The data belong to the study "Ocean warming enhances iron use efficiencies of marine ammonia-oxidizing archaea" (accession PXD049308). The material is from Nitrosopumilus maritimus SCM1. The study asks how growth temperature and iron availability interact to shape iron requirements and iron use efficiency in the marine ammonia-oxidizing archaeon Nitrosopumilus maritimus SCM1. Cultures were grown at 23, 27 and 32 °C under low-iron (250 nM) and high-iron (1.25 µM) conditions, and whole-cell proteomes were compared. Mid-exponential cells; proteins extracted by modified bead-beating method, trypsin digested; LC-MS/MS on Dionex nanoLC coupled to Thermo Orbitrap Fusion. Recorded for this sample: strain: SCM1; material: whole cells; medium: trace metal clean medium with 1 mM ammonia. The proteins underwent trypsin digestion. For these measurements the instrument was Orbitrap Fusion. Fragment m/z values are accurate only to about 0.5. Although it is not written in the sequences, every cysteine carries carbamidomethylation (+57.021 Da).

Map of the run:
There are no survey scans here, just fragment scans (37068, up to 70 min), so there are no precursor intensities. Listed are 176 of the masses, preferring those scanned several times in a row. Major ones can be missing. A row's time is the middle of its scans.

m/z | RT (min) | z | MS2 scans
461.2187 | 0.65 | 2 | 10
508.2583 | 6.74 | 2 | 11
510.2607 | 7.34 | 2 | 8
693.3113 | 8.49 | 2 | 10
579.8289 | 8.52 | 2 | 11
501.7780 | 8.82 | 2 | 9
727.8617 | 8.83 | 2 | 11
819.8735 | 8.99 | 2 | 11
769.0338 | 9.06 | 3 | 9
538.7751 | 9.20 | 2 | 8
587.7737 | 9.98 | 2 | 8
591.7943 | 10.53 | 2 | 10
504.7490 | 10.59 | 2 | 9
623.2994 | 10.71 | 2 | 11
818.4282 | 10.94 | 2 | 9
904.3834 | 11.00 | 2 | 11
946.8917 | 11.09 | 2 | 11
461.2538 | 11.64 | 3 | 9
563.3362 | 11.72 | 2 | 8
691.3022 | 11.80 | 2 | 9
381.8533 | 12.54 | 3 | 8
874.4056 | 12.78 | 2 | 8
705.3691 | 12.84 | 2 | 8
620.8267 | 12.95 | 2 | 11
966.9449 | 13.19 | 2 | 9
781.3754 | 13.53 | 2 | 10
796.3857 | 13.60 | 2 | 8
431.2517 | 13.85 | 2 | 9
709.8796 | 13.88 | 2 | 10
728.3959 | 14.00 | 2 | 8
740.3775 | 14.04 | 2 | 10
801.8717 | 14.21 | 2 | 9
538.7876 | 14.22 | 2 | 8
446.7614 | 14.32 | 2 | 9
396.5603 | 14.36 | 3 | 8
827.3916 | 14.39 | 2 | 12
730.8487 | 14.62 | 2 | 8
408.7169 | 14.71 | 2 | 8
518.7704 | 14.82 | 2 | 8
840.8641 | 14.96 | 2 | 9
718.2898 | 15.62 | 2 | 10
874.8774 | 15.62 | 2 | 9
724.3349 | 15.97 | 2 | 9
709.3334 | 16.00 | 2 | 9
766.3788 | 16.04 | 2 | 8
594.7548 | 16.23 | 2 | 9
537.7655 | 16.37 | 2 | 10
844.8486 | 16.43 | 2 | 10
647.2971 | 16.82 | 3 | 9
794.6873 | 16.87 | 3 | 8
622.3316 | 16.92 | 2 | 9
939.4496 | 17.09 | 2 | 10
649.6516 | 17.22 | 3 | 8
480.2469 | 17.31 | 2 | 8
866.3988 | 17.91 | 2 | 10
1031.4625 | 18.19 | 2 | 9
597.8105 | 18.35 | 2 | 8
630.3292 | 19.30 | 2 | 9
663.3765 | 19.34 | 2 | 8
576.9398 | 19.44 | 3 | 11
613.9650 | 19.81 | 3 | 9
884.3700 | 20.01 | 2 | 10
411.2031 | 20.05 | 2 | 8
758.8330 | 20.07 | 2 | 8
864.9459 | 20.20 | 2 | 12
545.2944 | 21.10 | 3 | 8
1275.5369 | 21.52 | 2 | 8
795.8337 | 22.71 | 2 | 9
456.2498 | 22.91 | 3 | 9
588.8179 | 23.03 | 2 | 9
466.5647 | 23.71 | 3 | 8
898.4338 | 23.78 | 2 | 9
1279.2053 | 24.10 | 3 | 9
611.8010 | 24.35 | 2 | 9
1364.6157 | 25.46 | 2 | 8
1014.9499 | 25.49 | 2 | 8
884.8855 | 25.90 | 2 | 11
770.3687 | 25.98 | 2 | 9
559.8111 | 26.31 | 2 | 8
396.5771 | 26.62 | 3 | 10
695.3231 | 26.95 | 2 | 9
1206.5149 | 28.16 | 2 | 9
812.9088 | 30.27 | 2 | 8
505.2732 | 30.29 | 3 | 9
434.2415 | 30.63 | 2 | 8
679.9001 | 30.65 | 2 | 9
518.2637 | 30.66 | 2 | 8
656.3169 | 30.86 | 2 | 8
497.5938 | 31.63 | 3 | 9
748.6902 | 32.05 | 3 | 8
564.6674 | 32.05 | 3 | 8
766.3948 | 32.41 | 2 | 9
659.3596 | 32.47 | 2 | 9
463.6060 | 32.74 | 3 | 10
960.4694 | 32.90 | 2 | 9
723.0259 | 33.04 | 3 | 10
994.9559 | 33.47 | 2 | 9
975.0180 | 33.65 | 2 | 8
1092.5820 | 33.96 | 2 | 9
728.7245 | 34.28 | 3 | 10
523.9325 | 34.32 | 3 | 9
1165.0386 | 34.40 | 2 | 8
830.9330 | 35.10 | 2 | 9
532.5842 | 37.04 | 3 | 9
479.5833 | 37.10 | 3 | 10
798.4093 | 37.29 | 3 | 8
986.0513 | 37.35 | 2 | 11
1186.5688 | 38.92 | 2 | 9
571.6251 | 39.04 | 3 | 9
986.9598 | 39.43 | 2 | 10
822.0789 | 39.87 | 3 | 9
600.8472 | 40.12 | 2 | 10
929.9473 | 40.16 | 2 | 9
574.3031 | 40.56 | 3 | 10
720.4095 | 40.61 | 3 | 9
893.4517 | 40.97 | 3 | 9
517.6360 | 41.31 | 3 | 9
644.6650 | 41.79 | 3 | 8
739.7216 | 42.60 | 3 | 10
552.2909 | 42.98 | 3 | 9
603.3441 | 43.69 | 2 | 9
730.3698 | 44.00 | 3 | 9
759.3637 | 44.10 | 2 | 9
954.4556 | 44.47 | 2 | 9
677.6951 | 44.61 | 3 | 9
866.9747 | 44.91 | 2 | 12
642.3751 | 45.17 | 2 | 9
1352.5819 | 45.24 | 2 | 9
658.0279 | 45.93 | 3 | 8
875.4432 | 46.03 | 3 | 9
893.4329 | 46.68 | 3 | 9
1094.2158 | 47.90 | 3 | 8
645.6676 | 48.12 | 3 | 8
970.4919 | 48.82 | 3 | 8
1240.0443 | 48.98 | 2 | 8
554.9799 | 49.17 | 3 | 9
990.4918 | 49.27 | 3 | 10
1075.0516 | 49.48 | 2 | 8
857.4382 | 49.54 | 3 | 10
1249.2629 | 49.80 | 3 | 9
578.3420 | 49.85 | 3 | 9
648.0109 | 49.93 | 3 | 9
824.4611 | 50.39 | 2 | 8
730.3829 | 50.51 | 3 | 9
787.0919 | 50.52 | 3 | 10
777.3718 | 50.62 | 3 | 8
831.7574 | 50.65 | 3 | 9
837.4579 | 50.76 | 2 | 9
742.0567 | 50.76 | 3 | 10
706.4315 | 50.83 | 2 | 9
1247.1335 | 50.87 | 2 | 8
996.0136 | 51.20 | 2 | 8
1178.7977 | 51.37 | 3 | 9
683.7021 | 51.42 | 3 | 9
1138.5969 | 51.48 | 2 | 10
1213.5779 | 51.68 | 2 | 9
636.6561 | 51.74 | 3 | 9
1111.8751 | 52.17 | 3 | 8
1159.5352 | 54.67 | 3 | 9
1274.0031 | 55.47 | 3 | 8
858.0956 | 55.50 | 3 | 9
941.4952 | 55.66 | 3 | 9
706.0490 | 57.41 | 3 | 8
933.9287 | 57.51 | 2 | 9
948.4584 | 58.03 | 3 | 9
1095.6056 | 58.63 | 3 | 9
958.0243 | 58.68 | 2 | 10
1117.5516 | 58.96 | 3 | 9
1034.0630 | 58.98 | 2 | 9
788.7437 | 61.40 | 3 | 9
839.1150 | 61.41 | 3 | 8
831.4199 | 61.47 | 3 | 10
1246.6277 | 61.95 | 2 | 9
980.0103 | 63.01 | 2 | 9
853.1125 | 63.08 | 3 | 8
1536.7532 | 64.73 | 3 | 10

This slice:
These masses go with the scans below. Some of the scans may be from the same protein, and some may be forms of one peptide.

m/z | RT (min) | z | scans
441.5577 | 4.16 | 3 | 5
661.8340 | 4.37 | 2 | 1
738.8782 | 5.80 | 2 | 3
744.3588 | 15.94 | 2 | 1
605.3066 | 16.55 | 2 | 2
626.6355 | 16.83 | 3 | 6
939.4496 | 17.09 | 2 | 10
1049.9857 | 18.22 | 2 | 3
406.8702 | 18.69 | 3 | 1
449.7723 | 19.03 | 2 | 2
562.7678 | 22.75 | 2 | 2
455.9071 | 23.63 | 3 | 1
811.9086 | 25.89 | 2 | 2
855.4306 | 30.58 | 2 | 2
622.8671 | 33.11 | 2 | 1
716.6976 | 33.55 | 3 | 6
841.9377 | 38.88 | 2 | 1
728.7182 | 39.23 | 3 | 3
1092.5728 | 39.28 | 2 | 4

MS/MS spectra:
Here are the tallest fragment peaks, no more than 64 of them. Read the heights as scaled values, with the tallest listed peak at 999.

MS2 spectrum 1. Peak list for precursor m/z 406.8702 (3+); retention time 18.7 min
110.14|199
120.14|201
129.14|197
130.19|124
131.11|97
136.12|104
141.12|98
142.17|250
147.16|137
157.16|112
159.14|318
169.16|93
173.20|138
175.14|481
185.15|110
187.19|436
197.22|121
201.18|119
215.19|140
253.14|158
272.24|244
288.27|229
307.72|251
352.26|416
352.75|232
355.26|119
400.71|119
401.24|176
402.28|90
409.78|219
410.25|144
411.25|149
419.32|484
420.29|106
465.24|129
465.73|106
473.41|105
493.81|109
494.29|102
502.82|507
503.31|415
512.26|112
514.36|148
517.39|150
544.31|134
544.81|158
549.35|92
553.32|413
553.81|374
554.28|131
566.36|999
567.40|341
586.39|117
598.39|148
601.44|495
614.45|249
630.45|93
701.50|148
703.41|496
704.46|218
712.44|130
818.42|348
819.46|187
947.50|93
Fragment assignments: 110.14 is imm H; 120.14 is imm F; 157.16 is y1-H2O; 175.14 is y1; 187.19 is a2; 197.22 is b2-H2O; 215.19 is b2; 272.24 is b3; 288.27 is y2; 352.26 is y5 2+; 400.71 is b7 2+ or y6-H2O 2+; 409.78 is y6 2+; 419.32 is y3; 420.29 is y3 isotope; 502.82 is y8 2+; 549.35 is y4-NH3; 553.32 is y9 2+; 566.36 is y4; 567.40 is y4 isotope; 703.41 is y5; 704.46 is y5 isotope; 818.42 is y6; 819.46 is y6 isotope; 947.50 is y7
Plausible peptides:
1. ITGEDHFMLR	0.99
Protein: Tryptophan--tRNA ligase (Nmar_1490, A9A4T2)

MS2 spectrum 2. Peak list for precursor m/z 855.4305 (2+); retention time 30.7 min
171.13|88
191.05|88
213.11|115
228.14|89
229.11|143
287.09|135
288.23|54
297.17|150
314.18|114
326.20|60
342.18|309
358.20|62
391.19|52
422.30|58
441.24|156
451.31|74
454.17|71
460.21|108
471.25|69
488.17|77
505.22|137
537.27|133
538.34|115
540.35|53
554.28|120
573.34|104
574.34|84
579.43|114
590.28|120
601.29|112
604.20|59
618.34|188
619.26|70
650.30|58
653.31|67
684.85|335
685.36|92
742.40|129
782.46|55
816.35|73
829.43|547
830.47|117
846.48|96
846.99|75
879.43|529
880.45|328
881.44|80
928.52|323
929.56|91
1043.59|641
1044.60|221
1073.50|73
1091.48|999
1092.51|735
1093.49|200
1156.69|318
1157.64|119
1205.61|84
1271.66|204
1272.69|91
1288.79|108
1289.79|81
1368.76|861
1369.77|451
Fragment assignments: 171.13 is b2; 228.14 is b3; 288.23 is y2; 314.18 is a4; 342.18 is b4; 422.30 is b5-NH3; 451.31 is y3; 537.27 is b6-NH3; 554.28 is b6; 579.43 is y4; 650.30 is b7-NH3; 684.85 is y11 2+; 742.40 is y5; 782.46 is b8; 829.43 is y6; 830.47 is y6 isotope; 846.48 is precursor-H2O 2+; 928.52 is y7; 929.56 is y7 isotope; 1043.59 is y8; 1044.60 is y8 isotope; 1156.69 is y9; 1157.64 is y9 isotope; 1271.66 is y10; 1272.69 is y10 isotope; 1368.76 is y11; 1369.77 is y11 isotope
Plausible peptides:
1. LGGNPDIDVSYQYLR	0.99
Protein: Tryptophan--tRNA ligase (Nmar_1490, A9A4T2)

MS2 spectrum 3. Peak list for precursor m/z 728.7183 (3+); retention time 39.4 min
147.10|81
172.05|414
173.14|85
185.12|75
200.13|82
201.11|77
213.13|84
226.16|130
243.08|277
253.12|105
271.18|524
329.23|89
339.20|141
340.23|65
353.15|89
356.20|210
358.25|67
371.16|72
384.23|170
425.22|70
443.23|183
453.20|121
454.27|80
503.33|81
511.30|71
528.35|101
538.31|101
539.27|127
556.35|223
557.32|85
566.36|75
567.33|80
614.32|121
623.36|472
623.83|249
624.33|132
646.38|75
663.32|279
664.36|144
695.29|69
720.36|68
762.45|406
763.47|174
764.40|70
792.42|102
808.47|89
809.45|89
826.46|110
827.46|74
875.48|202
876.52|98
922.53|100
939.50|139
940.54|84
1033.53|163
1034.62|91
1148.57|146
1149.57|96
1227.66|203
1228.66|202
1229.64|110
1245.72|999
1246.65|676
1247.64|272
Fragment assignments: 147.10 is y1; 172.05 is b2; 243.08 is a3; 253.12 is b3-H2O; 271.18 is b3; 356.20 is a4; 371.16 is y3-H2O; 384.23 is b4; 443.23 is a5; 453.20 is b5-H2O; 503.33 is y4; 556.35 is a6; 567.33 is b6-NH3 or b11-H2O 2+; 614.32 is y11-H2O 2+; 623.36 is y11 2+; 663.32 is y5; 664.36 is y5 isotope; 695.29 is b7-NH3; 762.45 is y6; 763.47 is y6 isotope; 808.47 is b8-H2O; 826.46 is b8; 827.46 is b8 isotope; 875.48 is y7; 876.52 is y7 isotope; 922.53 is b9-NH3; 939.50 is b9; 940.54 is b9 isotope; 1033.53 is y9; 1034.62 is y9 isotope; 1148.57 is y10; 1149.57 is y10 isotope; 1227.66 is y11-H2O; 1245.72 is y11; 1246.65 is y11 isotope
Plausible peptides:
1. GNVISIQNIPDGTIVCNIEK	0.99
Protein: Large ribosomal subunit protein uL2 (rpl2, A9A141)

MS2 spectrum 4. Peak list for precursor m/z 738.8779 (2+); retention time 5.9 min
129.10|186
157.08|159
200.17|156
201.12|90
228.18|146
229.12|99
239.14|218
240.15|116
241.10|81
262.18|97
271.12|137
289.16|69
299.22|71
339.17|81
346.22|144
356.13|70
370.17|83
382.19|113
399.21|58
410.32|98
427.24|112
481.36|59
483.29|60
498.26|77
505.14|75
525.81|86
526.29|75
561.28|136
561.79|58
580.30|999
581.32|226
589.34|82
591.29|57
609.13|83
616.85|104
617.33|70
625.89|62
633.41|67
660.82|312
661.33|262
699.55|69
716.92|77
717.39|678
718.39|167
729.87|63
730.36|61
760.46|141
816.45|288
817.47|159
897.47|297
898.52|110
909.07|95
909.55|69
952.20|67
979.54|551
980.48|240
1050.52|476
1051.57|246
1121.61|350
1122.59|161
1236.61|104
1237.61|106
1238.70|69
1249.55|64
Fragment assignments: 129.10 is a2; 157.08 is b2; 200.17 is a3; 228.18 is b3; 271.12 is y3-H2O; 289.16 is y3; 339.17 is b4-NH3; 346.22 is y4; 356.13 is b4; 399.21 is a5; 410.32 is b5-NH3; 427.24 is b5; 481.36 is b6-NH3; 483.29 is y5; 498.26 is b6; 525.81 is y10 2+; 561.28 is y11 2+; 580.30 is y6; 581.32 is y6 isotope; 633.41 is a7; 660.82 is y13 2+; 661.33 is b7; 717.39 is y7; 718.39 is y7 isotope; 729.87 is precursor-H2O 2+; 760.46 is b8; 816.45 is y8; 817.47 is y8 isotope; 897.47 is b9; 898.52 is b9 isotope; 979.54 is y9; 980.48 is y9 isotope; 1050.52 is y10; 1051.57 is y10 isotope; 1121.61 is y11; 1122.59 is y11 isotope; 1249.55 is y12
Plausible peptides:
1. GVAQAAYVHPHGGGR	0.99
Protein: Large ribosomal subunit protein uL2 (rpl2, A9A141)

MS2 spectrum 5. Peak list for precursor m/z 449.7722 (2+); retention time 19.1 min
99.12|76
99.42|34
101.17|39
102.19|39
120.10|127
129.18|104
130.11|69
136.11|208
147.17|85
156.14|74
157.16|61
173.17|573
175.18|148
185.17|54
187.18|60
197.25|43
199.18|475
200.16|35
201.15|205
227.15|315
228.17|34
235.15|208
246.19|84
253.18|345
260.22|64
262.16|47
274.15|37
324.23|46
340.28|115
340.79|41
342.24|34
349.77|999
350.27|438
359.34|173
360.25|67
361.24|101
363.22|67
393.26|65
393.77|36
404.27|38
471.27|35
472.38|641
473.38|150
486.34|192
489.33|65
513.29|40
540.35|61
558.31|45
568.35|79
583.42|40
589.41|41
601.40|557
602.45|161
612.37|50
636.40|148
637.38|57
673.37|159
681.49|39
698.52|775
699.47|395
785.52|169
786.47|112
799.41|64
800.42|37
Fragment assignments: 173.17 is a2; 175.18 is y1; 201.15 is b2; 246.19 is y2; 342.24 is y3-NH3; 349.77 is y6 2+; 359.34 is y3; 393.26 is y7 2+; 472.38 is y4; 473.38 is y4 isotope; 540.35 is b5; 583.42 is y5-H2O; 601.40 is y5; 602.45 is y5 isotope; 681.49 is y6-NH3; 698.52 is y6; 699.47 is y6 isotope; 785.52 is y7
Plausible peptides:
1. ISPELLAR	0.99
Protein: Tryptophan--tRNA ligase (Nmar_1490, A9A4T2)

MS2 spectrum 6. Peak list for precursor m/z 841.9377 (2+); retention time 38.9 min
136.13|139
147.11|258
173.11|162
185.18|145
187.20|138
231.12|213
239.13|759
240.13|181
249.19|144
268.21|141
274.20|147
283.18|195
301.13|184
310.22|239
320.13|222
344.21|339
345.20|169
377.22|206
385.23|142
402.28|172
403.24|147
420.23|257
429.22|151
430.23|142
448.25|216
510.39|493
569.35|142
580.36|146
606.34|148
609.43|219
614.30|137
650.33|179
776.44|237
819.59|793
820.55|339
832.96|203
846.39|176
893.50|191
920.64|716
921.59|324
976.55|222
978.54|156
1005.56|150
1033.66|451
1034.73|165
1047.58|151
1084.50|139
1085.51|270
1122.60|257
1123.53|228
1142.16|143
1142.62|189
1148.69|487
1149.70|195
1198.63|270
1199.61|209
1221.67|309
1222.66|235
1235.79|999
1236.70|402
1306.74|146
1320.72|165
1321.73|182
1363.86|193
Fragment assignments: 136.13 is imm Y; 147.11 is y1; 187.20 is b2-H2O; 310.22 is y2; 320.13 is b3; 377.22 is b4; 420.23 is a5; 448.25 is b5; 510.39 is y4; 609.43 is y5; 650.33 is b7; 819.59 is y7; 820.55 is y7 isotope; 832.96 is precursor-H2O 2+; 846.39 is b9-H2O; 920.64 is y8; 921.59 is y8 isotope; 1033.66 is y9; 1034.73 is y9 isotope; 1148.69 is y10; 1149.70 is y10 isotope; 1235.79 is y11; 1236.70 is y11 isotope; 1306.74 is y12; 1363.86 is y13
Plausible peptides:
1. FGDGASDITPIVSLYK	0.99
Protein: NH(3)-dependent NAD(+) synthetase (nadE, A9A2F1)

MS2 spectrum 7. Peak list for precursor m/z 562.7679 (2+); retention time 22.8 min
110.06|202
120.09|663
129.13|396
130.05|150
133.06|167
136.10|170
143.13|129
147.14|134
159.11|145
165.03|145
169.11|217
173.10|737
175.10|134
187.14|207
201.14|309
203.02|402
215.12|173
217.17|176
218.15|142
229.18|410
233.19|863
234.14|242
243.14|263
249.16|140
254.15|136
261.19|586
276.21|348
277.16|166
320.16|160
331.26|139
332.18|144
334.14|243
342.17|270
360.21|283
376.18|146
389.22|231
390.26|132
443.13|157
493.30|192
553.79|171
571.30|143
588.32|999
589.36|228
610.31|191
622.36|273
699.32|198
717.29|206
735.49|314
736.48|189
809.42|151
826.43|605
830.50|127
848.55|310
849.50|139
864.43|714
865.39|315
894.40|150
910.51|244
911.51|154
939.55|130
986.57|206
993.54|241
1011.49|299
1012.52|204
Fragment assignments: 120.09 is imm F; 129.13 is y1-H2O; 147.14 is y1; 233.19 is a2; 243.14 is y2-H2O or b2-H2O; 261.19 is y2 or b2; 376.18 is y3; 553.79 is precursor-H2O 2+; 571.30 is y5-NH3; 588.32 is y5; 589.36 is y5 isotope; 699.32 is y6-H2O; 717.29 is y6; 864.43 is y7; 865.39 is y7 isotope; 1011.49 is y8; 1012.52 is y8 isotope
Plausible peptides:
1. IFFEPDDNK	0.99
Protein: Tryptophan--tRNA ligase (Nmar_1490, A9A4T2)

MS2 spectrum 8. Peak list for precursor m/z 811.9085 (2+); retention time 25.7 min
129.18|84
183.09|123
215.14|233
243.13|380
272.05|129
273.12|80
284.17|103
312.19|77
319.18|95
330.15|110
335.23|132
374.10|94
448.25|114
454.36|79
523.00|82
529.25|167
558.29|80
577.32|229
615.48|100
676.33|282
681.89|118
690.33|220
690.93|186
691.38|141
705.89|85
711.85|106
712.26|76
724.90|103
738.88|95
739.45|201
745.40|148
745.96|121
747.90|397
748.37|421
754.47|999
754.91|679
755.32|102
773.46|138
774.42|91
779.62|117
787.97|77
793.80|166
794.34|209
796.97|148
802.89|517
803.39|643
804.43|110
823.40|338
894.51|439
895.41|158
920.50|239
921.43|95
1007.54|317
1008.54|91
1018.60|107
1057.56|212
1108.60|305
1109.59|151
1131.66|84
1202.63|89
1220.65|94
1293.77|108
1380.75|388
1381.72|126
Fragment assignments: none made
Plausible peptides: no reliable match

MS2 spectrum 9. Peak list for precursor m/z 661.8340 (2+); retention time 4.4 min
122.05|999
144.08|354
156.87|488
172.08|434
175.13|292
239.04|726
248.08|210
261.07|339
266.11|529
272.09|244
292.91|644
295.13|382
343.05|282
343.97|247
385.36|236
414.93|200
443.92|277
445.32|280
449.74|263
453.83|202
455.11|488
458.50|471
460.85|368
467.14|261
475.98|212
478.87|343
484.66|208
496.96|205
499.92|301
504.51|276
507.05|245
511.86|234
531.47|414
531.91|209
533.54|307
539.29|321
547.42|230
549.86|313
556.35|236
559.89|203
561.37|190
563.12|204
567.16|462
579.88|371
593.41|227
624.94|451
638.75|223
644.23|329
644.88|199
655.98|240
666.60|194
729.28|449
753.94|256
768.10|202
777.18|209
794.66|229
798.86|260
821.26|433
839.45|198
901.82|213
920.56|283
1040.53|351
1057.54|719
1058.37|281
Fragment assignments: 175.13 is y1; 248.08 is b2-H2O; 266.11 is b2; 385.36 is b3-H2O; 445.32 is y4-NH3; 460.85 is y9 2+; 593.41 is y11 2+; 821.26 is y8; 920.56 is y9; 1057.54 is y10; 1058.37 is y10 isotope
Plausible peptides:
1. HQHVGQSSTVSR	0.99
Protein: Large ribosomal subunit protein uL2 (rpl2, A9A141)

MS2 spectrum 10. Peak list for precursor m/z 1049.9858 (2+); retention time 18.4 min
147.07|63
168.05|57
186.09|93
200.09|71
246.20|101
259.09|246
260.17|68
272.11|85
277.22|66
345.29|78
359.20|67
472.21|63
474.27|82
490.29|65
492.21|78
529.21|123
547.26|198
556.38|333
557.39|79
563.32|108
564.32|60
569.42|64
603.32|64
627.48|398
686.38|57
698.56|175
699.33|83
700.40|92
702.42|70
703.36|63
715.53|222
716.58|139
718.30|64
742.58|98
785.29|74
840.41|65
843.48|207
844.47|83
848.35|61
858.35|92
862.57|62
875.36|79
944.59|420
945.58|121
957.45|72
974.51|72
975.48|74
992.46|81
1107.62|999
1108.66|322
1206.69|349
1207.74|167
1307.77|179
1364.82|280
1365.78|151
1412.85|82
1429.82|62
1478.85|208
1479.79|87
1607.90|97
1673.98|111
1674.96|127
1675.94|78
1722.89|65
Fragment assignments: 147.07 is y1; 246.20 is y2; 272.11 is b3-H2O; 345.29 is y3; 359.20 is b4-H2O; 474.27 is b5-H2O; 492.21 is b5; 556.38 is y5; 557.39 is y5 isotope; 603.32 is b6-H2O; 627.48 is y6; 718.30 is b7-NH3; 742.58 is y7; 843.48 is y8; 844.47 is y8 isotope; 875.36 is b9-H2O; 944.59 is y9; 945.58 is y9 isotope; 974.51 is b10-H2O; 975.48 is b10-NH3; 992.46 is b10; 1107.62 is y10; 1108.66 is y10 isotope; 1206.69 is y11; 1207.74 is y11 isotope; 1307.77 is y12; 1364.82 is y13; 1365.78 is y13 isotope; 1478.85 is y14; 1479.79 is y14 isotope; 1607.90 is y15; 1722.89 is y16
Plausible peptides:
1. MSASDENGTVYTTDAPNVVK	0.99
Protein: Tryptophan--tRNA ligase (Nmar_1490, A9A4T2)

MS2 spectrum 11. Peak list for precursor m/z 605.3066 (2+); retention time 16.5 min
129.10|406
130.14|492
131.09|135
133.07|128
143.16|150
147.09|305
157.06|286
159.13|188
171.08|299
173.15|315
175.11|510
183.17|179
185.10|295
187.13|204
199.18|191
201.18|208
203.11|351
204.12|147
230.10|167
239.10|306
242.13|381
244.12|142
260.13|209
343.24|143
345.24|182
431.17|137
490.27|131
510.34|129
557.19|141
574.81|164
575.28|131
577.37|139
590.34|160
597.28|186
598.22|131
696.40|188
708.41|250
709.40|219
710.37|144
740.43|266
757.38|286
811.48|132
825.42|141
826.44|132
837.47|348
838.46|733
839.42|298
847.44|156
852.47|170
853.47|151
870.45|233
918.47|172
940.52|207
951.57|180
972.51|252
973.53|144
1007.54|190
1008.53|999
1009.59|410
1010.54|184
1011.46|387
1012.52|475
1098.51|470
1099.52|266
Fragment assignments: 129.10 is y1-H2O; 147.09 is y1; 175.11 is a2; 185.10 is b2-H2O; 203.11 is b2; 242.13 is b3-H2O; 260.13 is b3; 345.24 is a4; 490.27 is y4; 577.37 is y5; 708.41 is y6; 837.47 is y7; 1007.54 is y9
Plausible peptides:
1. TTGIEMSTIEK	0.99
Protein: NH(3)-dependent NAD(+) synthetase (nadE, A9A2F1)

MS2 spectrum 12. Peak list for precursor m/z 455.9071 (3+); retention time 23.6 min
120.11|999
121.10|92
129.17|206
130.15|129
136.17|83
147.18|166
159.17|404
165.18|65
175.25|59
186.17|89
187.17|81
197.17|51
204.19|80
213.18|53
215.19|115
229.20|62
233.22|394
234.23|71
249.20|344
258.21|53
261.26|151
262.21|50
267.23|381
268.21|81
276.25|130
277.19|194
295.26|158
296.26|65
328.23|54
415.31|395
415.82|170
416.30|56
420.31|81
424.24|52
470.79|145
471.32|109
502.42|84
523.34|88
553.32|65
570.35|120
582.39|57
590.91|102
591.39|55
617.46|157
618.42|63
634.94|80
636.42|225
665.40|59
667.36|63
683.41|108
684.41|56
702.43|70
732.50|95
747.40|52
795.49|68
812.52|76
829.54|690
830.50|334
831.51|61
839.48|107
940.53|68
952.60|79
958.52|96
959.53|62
Against scan 7, the neutral mass is about 241.18 Da heavier. The peaks in common include that scan's y1. Moved by the same mass: that scan's y3 to 617.46 (y5 here), y5 to 829.54 (y7 here), y6 to 958.52 (y8 here).
Fragment assignments: 120.11 is imm F; 129.17 is y1-H2O; 147.18 is y1; 233.22 is a2; 261.26 is b2; 415.31 is y7 2+; 470.79 is y8-H2O 2+; 502.42 is y4; 553.32 is y9 2+; 617.46 is y5; 618.42 is y5 isotope; 732.50 is y6; 812.52 is y7-NH3; 829.54 is y7; 830.50 is y7 isotope; 940.53 is y8-H2O; 958.52 is y8; 959.53 is y8 isotope
Plausible peptides:
1. IFFEPDDNKLK	0.99
Protein: Tryptophan--tRNA ligase (Nmar_1490, A9A4T2)

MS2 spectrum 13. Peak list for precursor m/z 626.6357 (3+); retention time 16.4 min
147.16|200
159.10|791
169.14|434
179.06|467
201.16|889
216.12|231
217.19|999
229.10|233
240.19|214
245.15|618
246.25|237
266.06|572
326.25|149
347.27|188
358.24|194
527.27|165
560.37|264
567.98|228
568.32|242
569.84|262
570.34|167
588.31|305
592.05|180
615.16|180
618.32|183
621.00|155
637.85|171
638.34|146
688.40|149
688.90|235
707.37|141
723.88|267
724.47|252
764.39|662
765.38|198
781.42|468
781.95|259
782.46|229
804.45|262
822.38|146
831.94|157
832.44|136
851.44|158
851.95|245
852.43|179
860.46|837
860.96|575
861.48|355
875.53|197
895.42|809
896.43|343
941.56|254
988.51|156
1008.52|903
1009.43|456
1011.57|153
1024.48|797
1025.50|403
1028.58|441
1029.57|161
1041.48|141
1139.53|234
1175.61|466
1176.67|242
Fragment assignments: 147.16 is y1; 159.10 is b2; 216.12 is b3; 229.10 is y2-NH3; 347.27 is y3; 588.31 is y11 2+; 621.00 is precursor-H2O 3+; 637.85 is y12 2+; 688.40 is y13 2+ or b14 2+; 723.88 is y14 2+; 781.42 is y15 2+; 804.45 is y8; 831.94 is y16 2+; 860.46 is y17 2+; 941.56 is y9; 1028.58 is y10; 1029.57 is y10 isotope; 1175.61 is y11; 1176.67 is y11 isotope
Plausible peptides:
1. SAGTDATVFSHGDEGVTVK	0.99
Protein: Large ribosomal subunit protein uL2 (rpl2, A9A141)

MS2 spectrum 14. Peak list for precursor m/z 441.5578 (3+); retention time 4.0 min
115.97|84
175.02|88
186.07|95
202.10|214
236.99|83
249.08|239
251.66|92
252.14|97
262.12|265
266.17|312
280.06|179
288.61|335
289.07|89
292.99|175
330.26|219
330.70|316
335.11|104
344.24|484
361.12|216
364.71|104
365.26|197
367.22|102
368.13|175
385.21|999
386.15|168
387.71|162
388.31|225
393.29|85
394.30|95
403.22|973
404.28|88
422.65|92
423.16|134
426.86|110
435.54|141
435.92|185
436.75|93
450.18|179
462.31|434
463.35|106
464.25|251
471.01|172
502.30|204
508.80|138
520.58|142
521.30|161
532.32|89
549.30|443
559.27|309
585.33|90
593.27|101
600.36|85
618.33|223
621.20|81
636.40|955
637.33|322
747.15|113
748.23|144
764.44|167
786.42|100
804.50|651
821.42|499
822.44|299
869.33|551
Same neutral mass as scan 9, at another charge and at about the same time. Shared peaks include that scan's b2, y1, y8 and y11 2+.
Fragment assignments: 175.02 is y1; 202.10 is b3 2+; 249.08 is b2-NH3; 251.66 is b4 2+; 262.12 is y2; 266.17 is b2; 344.24 is b6 2+; 361.12 is y3; 385.21 is b3-H2O; 387.71 is b7 2+; 403.22 is b3; 404.28 is b3 isotope; 435.92 is precursor-H2O 3+; 462.31 is y4; 463.35 is y4 isotope; 502.30 is b4; 532.32 is y5-NH3; 549.30 is y5; 559.27 is b5; 593.27 is y11 2+; 636.40 is y6; 637.33 is y6 isotope; 764.44 is y7; 821.42 is y8; 822.44 is y8 isotope
Plausible peptides:
1. HQHVGQSSTVSR	0.99
Protein: Large ribosomal subunit protein uL2 (rpl2, A9A141)

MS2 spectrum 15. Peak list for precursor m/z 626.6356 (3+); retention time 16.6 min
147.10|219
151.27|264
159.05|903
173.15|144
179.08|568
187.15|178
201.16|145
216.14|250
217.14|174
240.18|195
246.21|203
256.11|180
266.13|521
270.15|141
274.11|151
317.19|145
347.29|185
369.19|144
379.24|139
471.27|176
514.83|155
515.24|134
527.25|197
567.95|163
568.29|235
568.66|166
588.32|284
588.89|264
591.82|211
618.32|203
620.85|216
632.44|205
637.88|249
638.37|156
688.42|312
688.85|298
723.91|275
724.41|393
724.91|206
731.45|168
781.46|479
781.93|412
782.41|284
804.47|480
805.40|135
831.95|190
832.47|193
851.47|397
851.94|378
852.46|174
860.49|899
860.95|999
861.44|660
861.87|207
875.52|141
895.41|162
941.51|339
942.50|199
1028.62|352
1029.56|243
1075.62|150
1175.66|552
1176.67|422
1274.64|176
The same precursor as scan 13 and at about the same time. Shared peaks include scan 13's y10, y11, y11 2+, y12 2+, y14 2+, y15 2+, y16 2+ and y17 2+.
Fragment assignments: 147.10 is y1; 159.05 is b2; 216.14 is b3; 246.21 is y2; 317.19 is b4; 347.29 is y3; 471.27 is y9 2+; 514.83 is y10 2+; 588.32 is y11 2+; 620.85 is precursor-H2O 3+; 632.44 is y6; 637.88 is y12 2+; 688.42 is y13 2+ or b14 2+; 723.91 is y14 2+; 781.46 is y15 2+; 804.47 is y8; 805.40 is y8 isotope; 831.95 is y16 2+; 860.49 is y17 2+; 941.51 is y9; 942.50 is y9 isotope; 1028.62 is y10; 1029.56 is y10 isotope; 1175.66 is y11; 1176.67 is y11 isotope; 1274.64 is y12
Plausible peptides:
1. SAGTDATVFSHGDEGVTVK	0.99
Protein: Large ribosomal subunit protein uL2 (rpl2, A9A141)

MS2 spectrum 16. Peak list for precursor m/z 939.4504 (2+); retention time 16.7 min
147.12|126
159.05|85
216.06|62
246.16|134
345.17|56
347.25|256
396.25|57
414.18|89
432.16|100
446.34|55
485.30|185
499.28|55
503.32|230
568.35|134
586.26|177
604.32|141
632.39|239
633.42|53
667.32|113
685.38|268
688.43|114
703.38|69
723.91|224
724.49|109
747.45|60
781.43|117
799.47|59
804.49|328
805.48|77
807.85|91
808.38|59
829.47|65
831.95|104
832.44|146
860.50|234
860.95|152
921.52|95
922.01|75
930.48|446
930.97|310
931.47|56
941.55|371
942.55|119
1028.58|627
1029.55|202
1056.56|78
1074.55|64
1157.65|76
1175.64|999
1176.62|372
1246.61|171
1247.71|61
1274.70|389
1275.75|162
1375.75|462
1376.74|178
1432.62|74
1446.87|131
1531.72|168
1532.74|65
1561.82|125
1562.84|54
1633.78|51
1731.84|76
The same neutral mass as scan 13, at another charge and at about the same time. Shared peaks include scan 13's y8, y9, y10, y11, y14 2+, y15 2+, y16 2+ and y17 2+.
Fragment assignments: 147.12 is y1; 159.05 is b2; 216.06 is b3; 246.16 is y2; 347.25 is y3; 414.18 is b5-H2O; 432.16 is b5; 446.34 is y4; 485.30 is b6-H2O; 503.32 is b6 or y5; 586.26 is b7-H2O; 604.32 is b7; 632.39 is y6; 633.42 is y6 isotope; 685.38 is b8-H2O; 688.43 is y13 2+ or b14 2+; 703.38 is b8; 723.91 is y14 2+; 747.45 is y7; 781.43 is y15 2+; 804.49 is y8; 805.48 is y8 isotope; 831.95 is y16 2+; 832.44 is b9-H2O; 860.50 is y17 2+; 930.48 is precursor-H2O 2+; 941.55 is y9; 942.55 is y9 isotope; 1028.58 is y10; 1029.55 is y10 isotope; 1056.56 is b11-H2O; 1074.55 is b11; 1157.65 is y11-H2O; 1175.64 is y11; 1176.62 is y11 isotope; 1246.61 is b13; 1247.71 is b13 isotope; 1274.70 is y12; 1275.75 is y12 isotope; 1375.75 is y13; 1376.74 is y13 isotope; 1432.62 is b15; 1446.87 is y14; 1531.72 is b16; 1532.74 is b16 isotope; 1561.82 is y15; 1562.84 is y15 isotope; 1731.84 is b18
Plausible peptides:
1. SAGTDATVFSHGDEGVTVK	0.99
Protein: Large ribosomal subunit protein uL2 (rpl2, A9A141)

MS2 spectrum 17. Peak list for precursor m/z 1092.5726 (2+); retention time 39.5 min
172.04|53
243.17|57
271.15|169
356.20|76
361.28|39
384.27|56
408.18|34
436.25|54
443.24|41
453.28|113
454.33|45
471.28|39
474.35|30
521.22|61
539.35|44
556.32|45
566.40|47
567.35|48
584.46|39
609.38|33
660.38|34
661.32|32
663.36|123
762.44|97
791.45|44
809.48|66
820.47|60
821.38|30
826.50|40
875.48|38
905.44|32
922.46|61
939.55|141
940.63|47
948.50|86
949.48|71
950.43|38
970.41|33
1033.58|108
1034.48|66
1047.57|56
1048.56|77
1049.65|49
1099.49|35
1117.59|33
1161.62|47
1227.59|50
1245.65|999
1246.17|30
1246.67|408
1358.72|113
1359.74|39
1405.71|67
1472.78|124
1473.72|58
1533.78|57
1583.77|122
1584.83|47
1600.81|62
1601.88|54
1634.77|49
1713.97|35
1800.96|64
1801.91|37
The same neutral mass as scan 3, in a different charge state and at about the same time. Shared peaks include scan 3's b4, b8, b9, y5, y6, y7, y9 and y11.
Fragment assignments: 172.04 is b2; 243.17 is a3; 271.15 is b3; 356.20 is a4; 384.27 is b4; 443.24 is a5; 453.28 is b5-H2O; 471.28 is b5; 556.32 is a6; 566.40 is b6-H2O; 567.35 is b6-NH3; 584.46 is b6; 663.36 is y5; 762.44 is y6; 809.48 is b8-NH3; 826.50 is b8; 875.48 is y7; 922.46 is b9-NH3; 939.55 is b9; 940.63 is b9 isotope; 948.50 is y17-H2O 2+; 1033.58 is y9; 1034.48 is y9 isotope; 1227.59 is y11-H2O; 1245.65 is y11; 1358.72 is y12; 1359.74 is y12 isotope; 1405.71 is b14-NH3; 1472.78 is y13; 1473.72 is y13 isotope; 1583.77 is y14-NH3; 1584.83 is y14-NH3 isotope; 1600.81 is y14; 1601.88 is y14 isotope; 1713.97 is y15; 1800.96 is y16; 1801.91 is y16 isotope
Plausible peptides:
1. GNVISIQNIPDGTIVCNIEK	0.99
Protein: Large ribosomal subunit protein uL2 (rpl2, A9A141)

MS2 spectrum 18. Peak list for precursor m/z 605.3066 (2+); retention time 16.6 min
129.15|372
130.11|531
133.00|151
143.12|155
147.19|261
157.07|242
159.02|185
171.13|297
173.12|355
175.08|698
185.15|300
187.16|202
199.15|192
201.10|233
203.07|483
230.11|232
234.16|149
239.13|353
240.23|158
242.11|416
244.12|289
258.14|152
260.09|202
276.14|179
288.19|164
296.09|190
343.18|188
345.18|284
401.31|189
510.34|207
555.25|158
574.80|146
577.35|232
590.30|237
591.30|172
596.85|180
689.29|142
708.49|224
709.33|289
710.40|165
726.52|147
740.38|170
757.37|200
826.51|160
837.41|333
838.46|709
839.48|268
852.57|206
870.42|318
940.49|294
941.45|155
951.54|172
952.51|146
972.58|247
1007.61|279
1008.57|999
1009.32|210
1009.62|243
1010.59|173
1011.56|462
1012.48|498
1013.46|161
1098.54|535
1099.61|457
The same precursor as scan 11 and at about the same time. The peaks in common include scan 11's b2, b3, y1, y5, y6, y7 and y9.
Fragment assignments: 129.15 is y1-H2O; 147.19 is y1; 175.08 is a2; 185.15 is b2-H2O; 203.07 is b2; 242.11 is b3-H2O; 258.14 is y2-H2O; 260.09 is b3; 276.14 is y2; 345.18 is a4; 577.35 is y5; 708.49 is y6; 837.41 is y7; 1007.61 is y9
Plausible peptides:
1. TTGIEMSTIEK	0.99
Protein: NH(3)-dependent NAD(+) synthetase (nadE, A9A2F1)

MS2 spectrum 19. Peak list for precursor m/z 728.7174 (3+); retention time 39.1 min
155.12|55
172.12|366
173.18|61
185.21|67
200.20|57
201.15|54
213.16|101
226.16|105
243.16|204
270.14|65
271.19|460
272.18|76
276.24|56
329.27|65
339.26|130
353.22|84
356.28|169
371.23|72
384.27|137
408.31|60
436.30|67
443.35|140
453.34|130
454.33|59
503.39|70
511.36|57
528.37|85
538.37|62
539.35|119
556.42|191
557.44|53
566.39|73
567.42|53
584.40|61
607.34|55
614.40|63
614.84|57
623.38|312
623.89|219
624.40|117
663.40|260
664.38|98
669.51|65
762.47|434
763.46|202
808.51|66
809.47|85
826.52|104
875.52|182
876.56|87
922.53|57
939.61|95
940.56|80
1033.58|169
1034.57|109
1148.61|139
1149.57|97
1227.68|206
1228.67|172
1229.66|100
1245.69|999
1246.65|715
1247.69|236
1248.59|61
The same neutral mass as scan 17, at another charge and at about the same time. Recurring here: that scan's b6, b8, b9, y5, y6, y7, y9 and y11.
Fragment assignments: 155.12 is b2-NH3; 172.12 is b2; 243.16 is a3; 271.19 is b3; 276.24 is y2; 356.28 is a4; 371.23 is y3-H2O; 384.27 is b4; 443.35 is a5; 453.34 is b5-H2O; 503.39 is y4; 556.42 is a6; 584.40 is b6; 614.40 is y11-H2O 2+; 623.38 is y11 2+; 663.40 is y5; 664.38 is y5 isotope; 762.47 is y6; 763.46 is y6 isotope; 808.51 is b8-H2O; 809.47 is b8-NH3; 826.52 is b8; 875.52 is y7; 876.56 is y7 isotope; 922.53 is b9-NH3; 939.61 is b9; 1033.58 is y9; 1034.57 is y9 isotope; 1148.61 is y10; 1149.57 is y10 isotope; 1227.68 is y11-H2O; 1228.67 is y11-H2O isotope; 1245.69 is y11; 1246.65 is y11 isotope
Plausible peptides:
1. GNVISIQNIPDGTIVCNIEK	0.99
Protein: Large ribosomal subunit protein uL2 (rpl2, A9A141)

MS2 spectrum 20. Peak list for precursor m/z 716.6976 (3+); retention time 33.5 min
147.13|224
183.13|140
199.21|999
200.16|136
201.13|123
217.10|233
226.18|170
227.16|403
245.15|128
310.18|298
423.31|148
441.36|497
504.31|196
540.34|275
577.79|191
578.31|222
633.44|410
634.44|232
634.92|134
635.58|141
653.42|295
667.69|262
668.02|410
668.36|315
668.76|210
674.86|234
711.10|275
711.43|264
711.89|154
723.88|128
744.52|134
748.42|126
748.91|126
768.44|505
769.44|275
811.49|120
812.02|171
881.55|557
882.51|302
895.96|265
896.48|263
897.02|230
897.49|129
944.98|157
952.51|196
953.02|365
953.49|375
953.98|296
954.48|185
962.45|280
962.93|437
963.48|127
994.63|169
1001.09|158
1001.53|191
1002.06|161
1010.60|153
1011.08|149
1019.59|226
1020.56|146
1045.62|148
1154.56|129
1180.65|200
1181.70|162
Fragment assignments: 217.10 is a2; 227.16 is b2-H2O; 245.15 is b2; 441.36 is y3; 504.31 is b9-H2O 2+; 540.34 is y4; 577.79 is b10 2+; 653.42 is y5; 668.02 is y17 3+; 723.88 is y12 2+; 748.42 is b13 2+; 768.44 is y6; 769.44 is y6 isotope; 811.49 is a7; 881.55 is y7; 882.51 is y7 isotope; 895.96 is y15 2+; 952.51 is y16 2+; 994.63 is y8; 1001.09 is y17 2+; 1154.56 is b10; 1180.65 is y10; 1181.70 is y10 isotope
Plausible peptides:
1. FPLSEQHEGEIIDLVHER	0.99
Protein: Large ribosomal subunit protein uL2 (rpl2, A9A141)

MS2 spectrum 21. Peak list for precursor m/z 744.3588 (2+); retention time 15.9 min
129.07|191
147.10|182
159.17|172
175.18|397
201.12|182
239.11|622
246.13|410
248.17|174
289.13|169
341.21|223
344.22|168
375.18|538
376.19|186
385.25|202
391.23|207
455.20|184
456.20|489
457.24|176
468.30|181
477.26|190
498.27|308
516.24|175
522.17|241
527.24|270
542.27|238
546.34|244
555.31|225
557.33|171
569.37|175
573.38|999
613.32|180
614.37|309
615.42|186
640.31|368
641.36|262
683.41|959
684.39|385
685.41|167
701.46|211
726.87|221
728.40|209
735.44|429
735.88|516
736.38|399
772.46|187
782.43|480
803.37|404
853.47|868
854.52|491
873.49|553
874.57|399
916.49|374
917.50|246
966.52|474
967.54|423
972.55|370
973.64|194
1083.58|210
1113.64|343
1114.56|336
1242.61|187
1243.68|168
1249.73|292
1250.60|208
Fragment assignments: 175.18 is y1; 246.13 is b2; 289.13 is y2; 375.18 is b3; 376.19 is b3 isotope; 522.17 is b4; 546.34 is y4; 557.33 is y9 2+; 683.41 is y5; 684.39 is y5 isotope; 735.44 is precursor-H2O 2+; 782.43 is y6; 853.47 is y7; 854.52 is y7 isotope; 966.52 is y8; 1113.64 is y9; 1242.61 is y10; 1243.68 is y10 isotope
Plausible peptides:
1. MNEFLAVHQENR	0.99
Protein: Tryptophan--tRNA ligase (Nmar_1490, A9A4T2)

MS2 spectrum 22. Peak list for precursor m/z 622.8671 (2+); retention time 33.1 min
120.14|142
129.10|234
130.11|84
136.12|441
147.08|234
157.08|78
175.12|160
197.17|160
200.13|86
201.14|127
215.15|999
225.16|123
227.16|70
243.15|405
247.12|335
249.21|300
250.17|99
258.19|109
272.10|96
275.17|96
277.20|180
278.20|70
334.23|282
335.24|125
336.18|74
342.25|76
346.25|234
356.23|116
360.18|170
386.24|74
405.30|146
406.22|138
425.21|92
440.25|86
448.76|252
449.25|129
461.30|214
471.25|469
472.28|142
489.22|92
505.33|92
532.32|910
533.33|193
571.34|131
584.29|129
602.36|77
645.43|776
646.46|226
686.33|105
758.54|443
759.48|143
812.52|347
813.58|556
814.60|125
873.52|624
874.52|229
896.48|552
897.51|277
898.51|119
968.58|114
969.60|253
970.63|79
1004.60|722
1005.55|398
Fragment assignments: 129.10 is y1-H2O; 147.08 is y1; 249.21 is a2; 277.20 is b2; 334.23 is b3; 356.23 is y3-NH3; 405.30 is a4; 812.52 is y7; 968.58 is y9
Plausible peptides:
1. YLGVPENVILK	0.98
Protein: NH(3)-dependent NAD(+) synthetase (nadE, A9A2F1)

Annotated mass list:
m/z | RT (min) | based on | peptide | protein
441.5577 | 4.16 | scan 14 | HQHVGQSSTVSR | rpl2
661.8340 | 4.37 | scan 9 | HQHVGQSSTVSR | rpl2
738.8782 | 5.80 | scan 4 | GVAQAAYVHPHGGGR | rpl2
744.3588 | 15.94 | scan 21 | MNEFLAVHQENR | Tryptophan--tRNA ligase (A9A4T2)
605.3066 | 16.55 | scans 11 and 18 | TTGIEMSTIEK | nadE
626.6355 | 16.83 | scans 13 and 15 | SAGTDATVFSHGDEGVTVK | rpl2
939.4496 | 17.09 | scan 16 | SAGTDATVFSHGDEGVTVK | rpl2
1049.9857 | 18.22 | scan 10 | MSASDENGTVYTTDAPNVVK | Tryptophan--tRNA ligase (A9A4T2)
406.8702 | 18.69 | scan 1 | ITGEDHFMLR | Tryptophan--tRNA ligase (A9A4T2)
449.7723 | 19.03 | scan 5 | ISPELLAR | Tryptophan--tRNA ligase (A9A4T2)
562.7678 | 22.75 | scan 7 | IFFEPDDNK | Tryptophan--tRNA ligase (A9A4T2)
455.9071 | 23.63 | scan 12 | IFFEPDDNKLK | Tryptophan--tRNA ligase (A9A4T2)
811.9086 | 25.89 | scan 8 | unknown | -
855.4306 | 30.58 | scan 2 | LGGNPDIDVSYQYLR | Tryptophan--tRNA ligase (A9A4T2)
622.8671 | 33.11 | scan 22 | YLGVPENVILK | nadE
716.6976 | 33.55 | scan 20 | FPLSEQHEGEIIDLVHER | rpl2
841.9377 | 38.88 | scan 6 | FGDGASDITPIVSLYK | nadE
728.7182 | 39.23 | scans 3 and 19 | GNVISIQNIPDGTIVCNIEK | rpl2
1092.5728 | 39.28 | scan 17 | GNVISIQNIPDGTIVCNIEK | rpl2

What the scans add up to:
- Scans 1, 2, 5, 7, 10, 12 and 21: 7 peptides of Tryptophan--tRNA ligase (Nmar_1490, A9A4T2). These scans cover residues 31-38, 42-51, 255-274, 295-320 and 344-355 of its 370 residues.
- Scans 3, 4, 9, 13, 14, 15, 16, 17, 19 and 20: 5 peptides of Large ribosomal subunit protein uL2 (rpl2, A9A141). These scans cover residues 34-51, 93-112, 123-141 and 193-219 of its 244 residues.
- Scans 6, 11, 18 and 22: 3 peptides of NH(3)-dependent NAD(+) synthetase (nadE, A9A2F1). These scans cover residues 127-142, 151-161 and 204-214 of its 237 residues.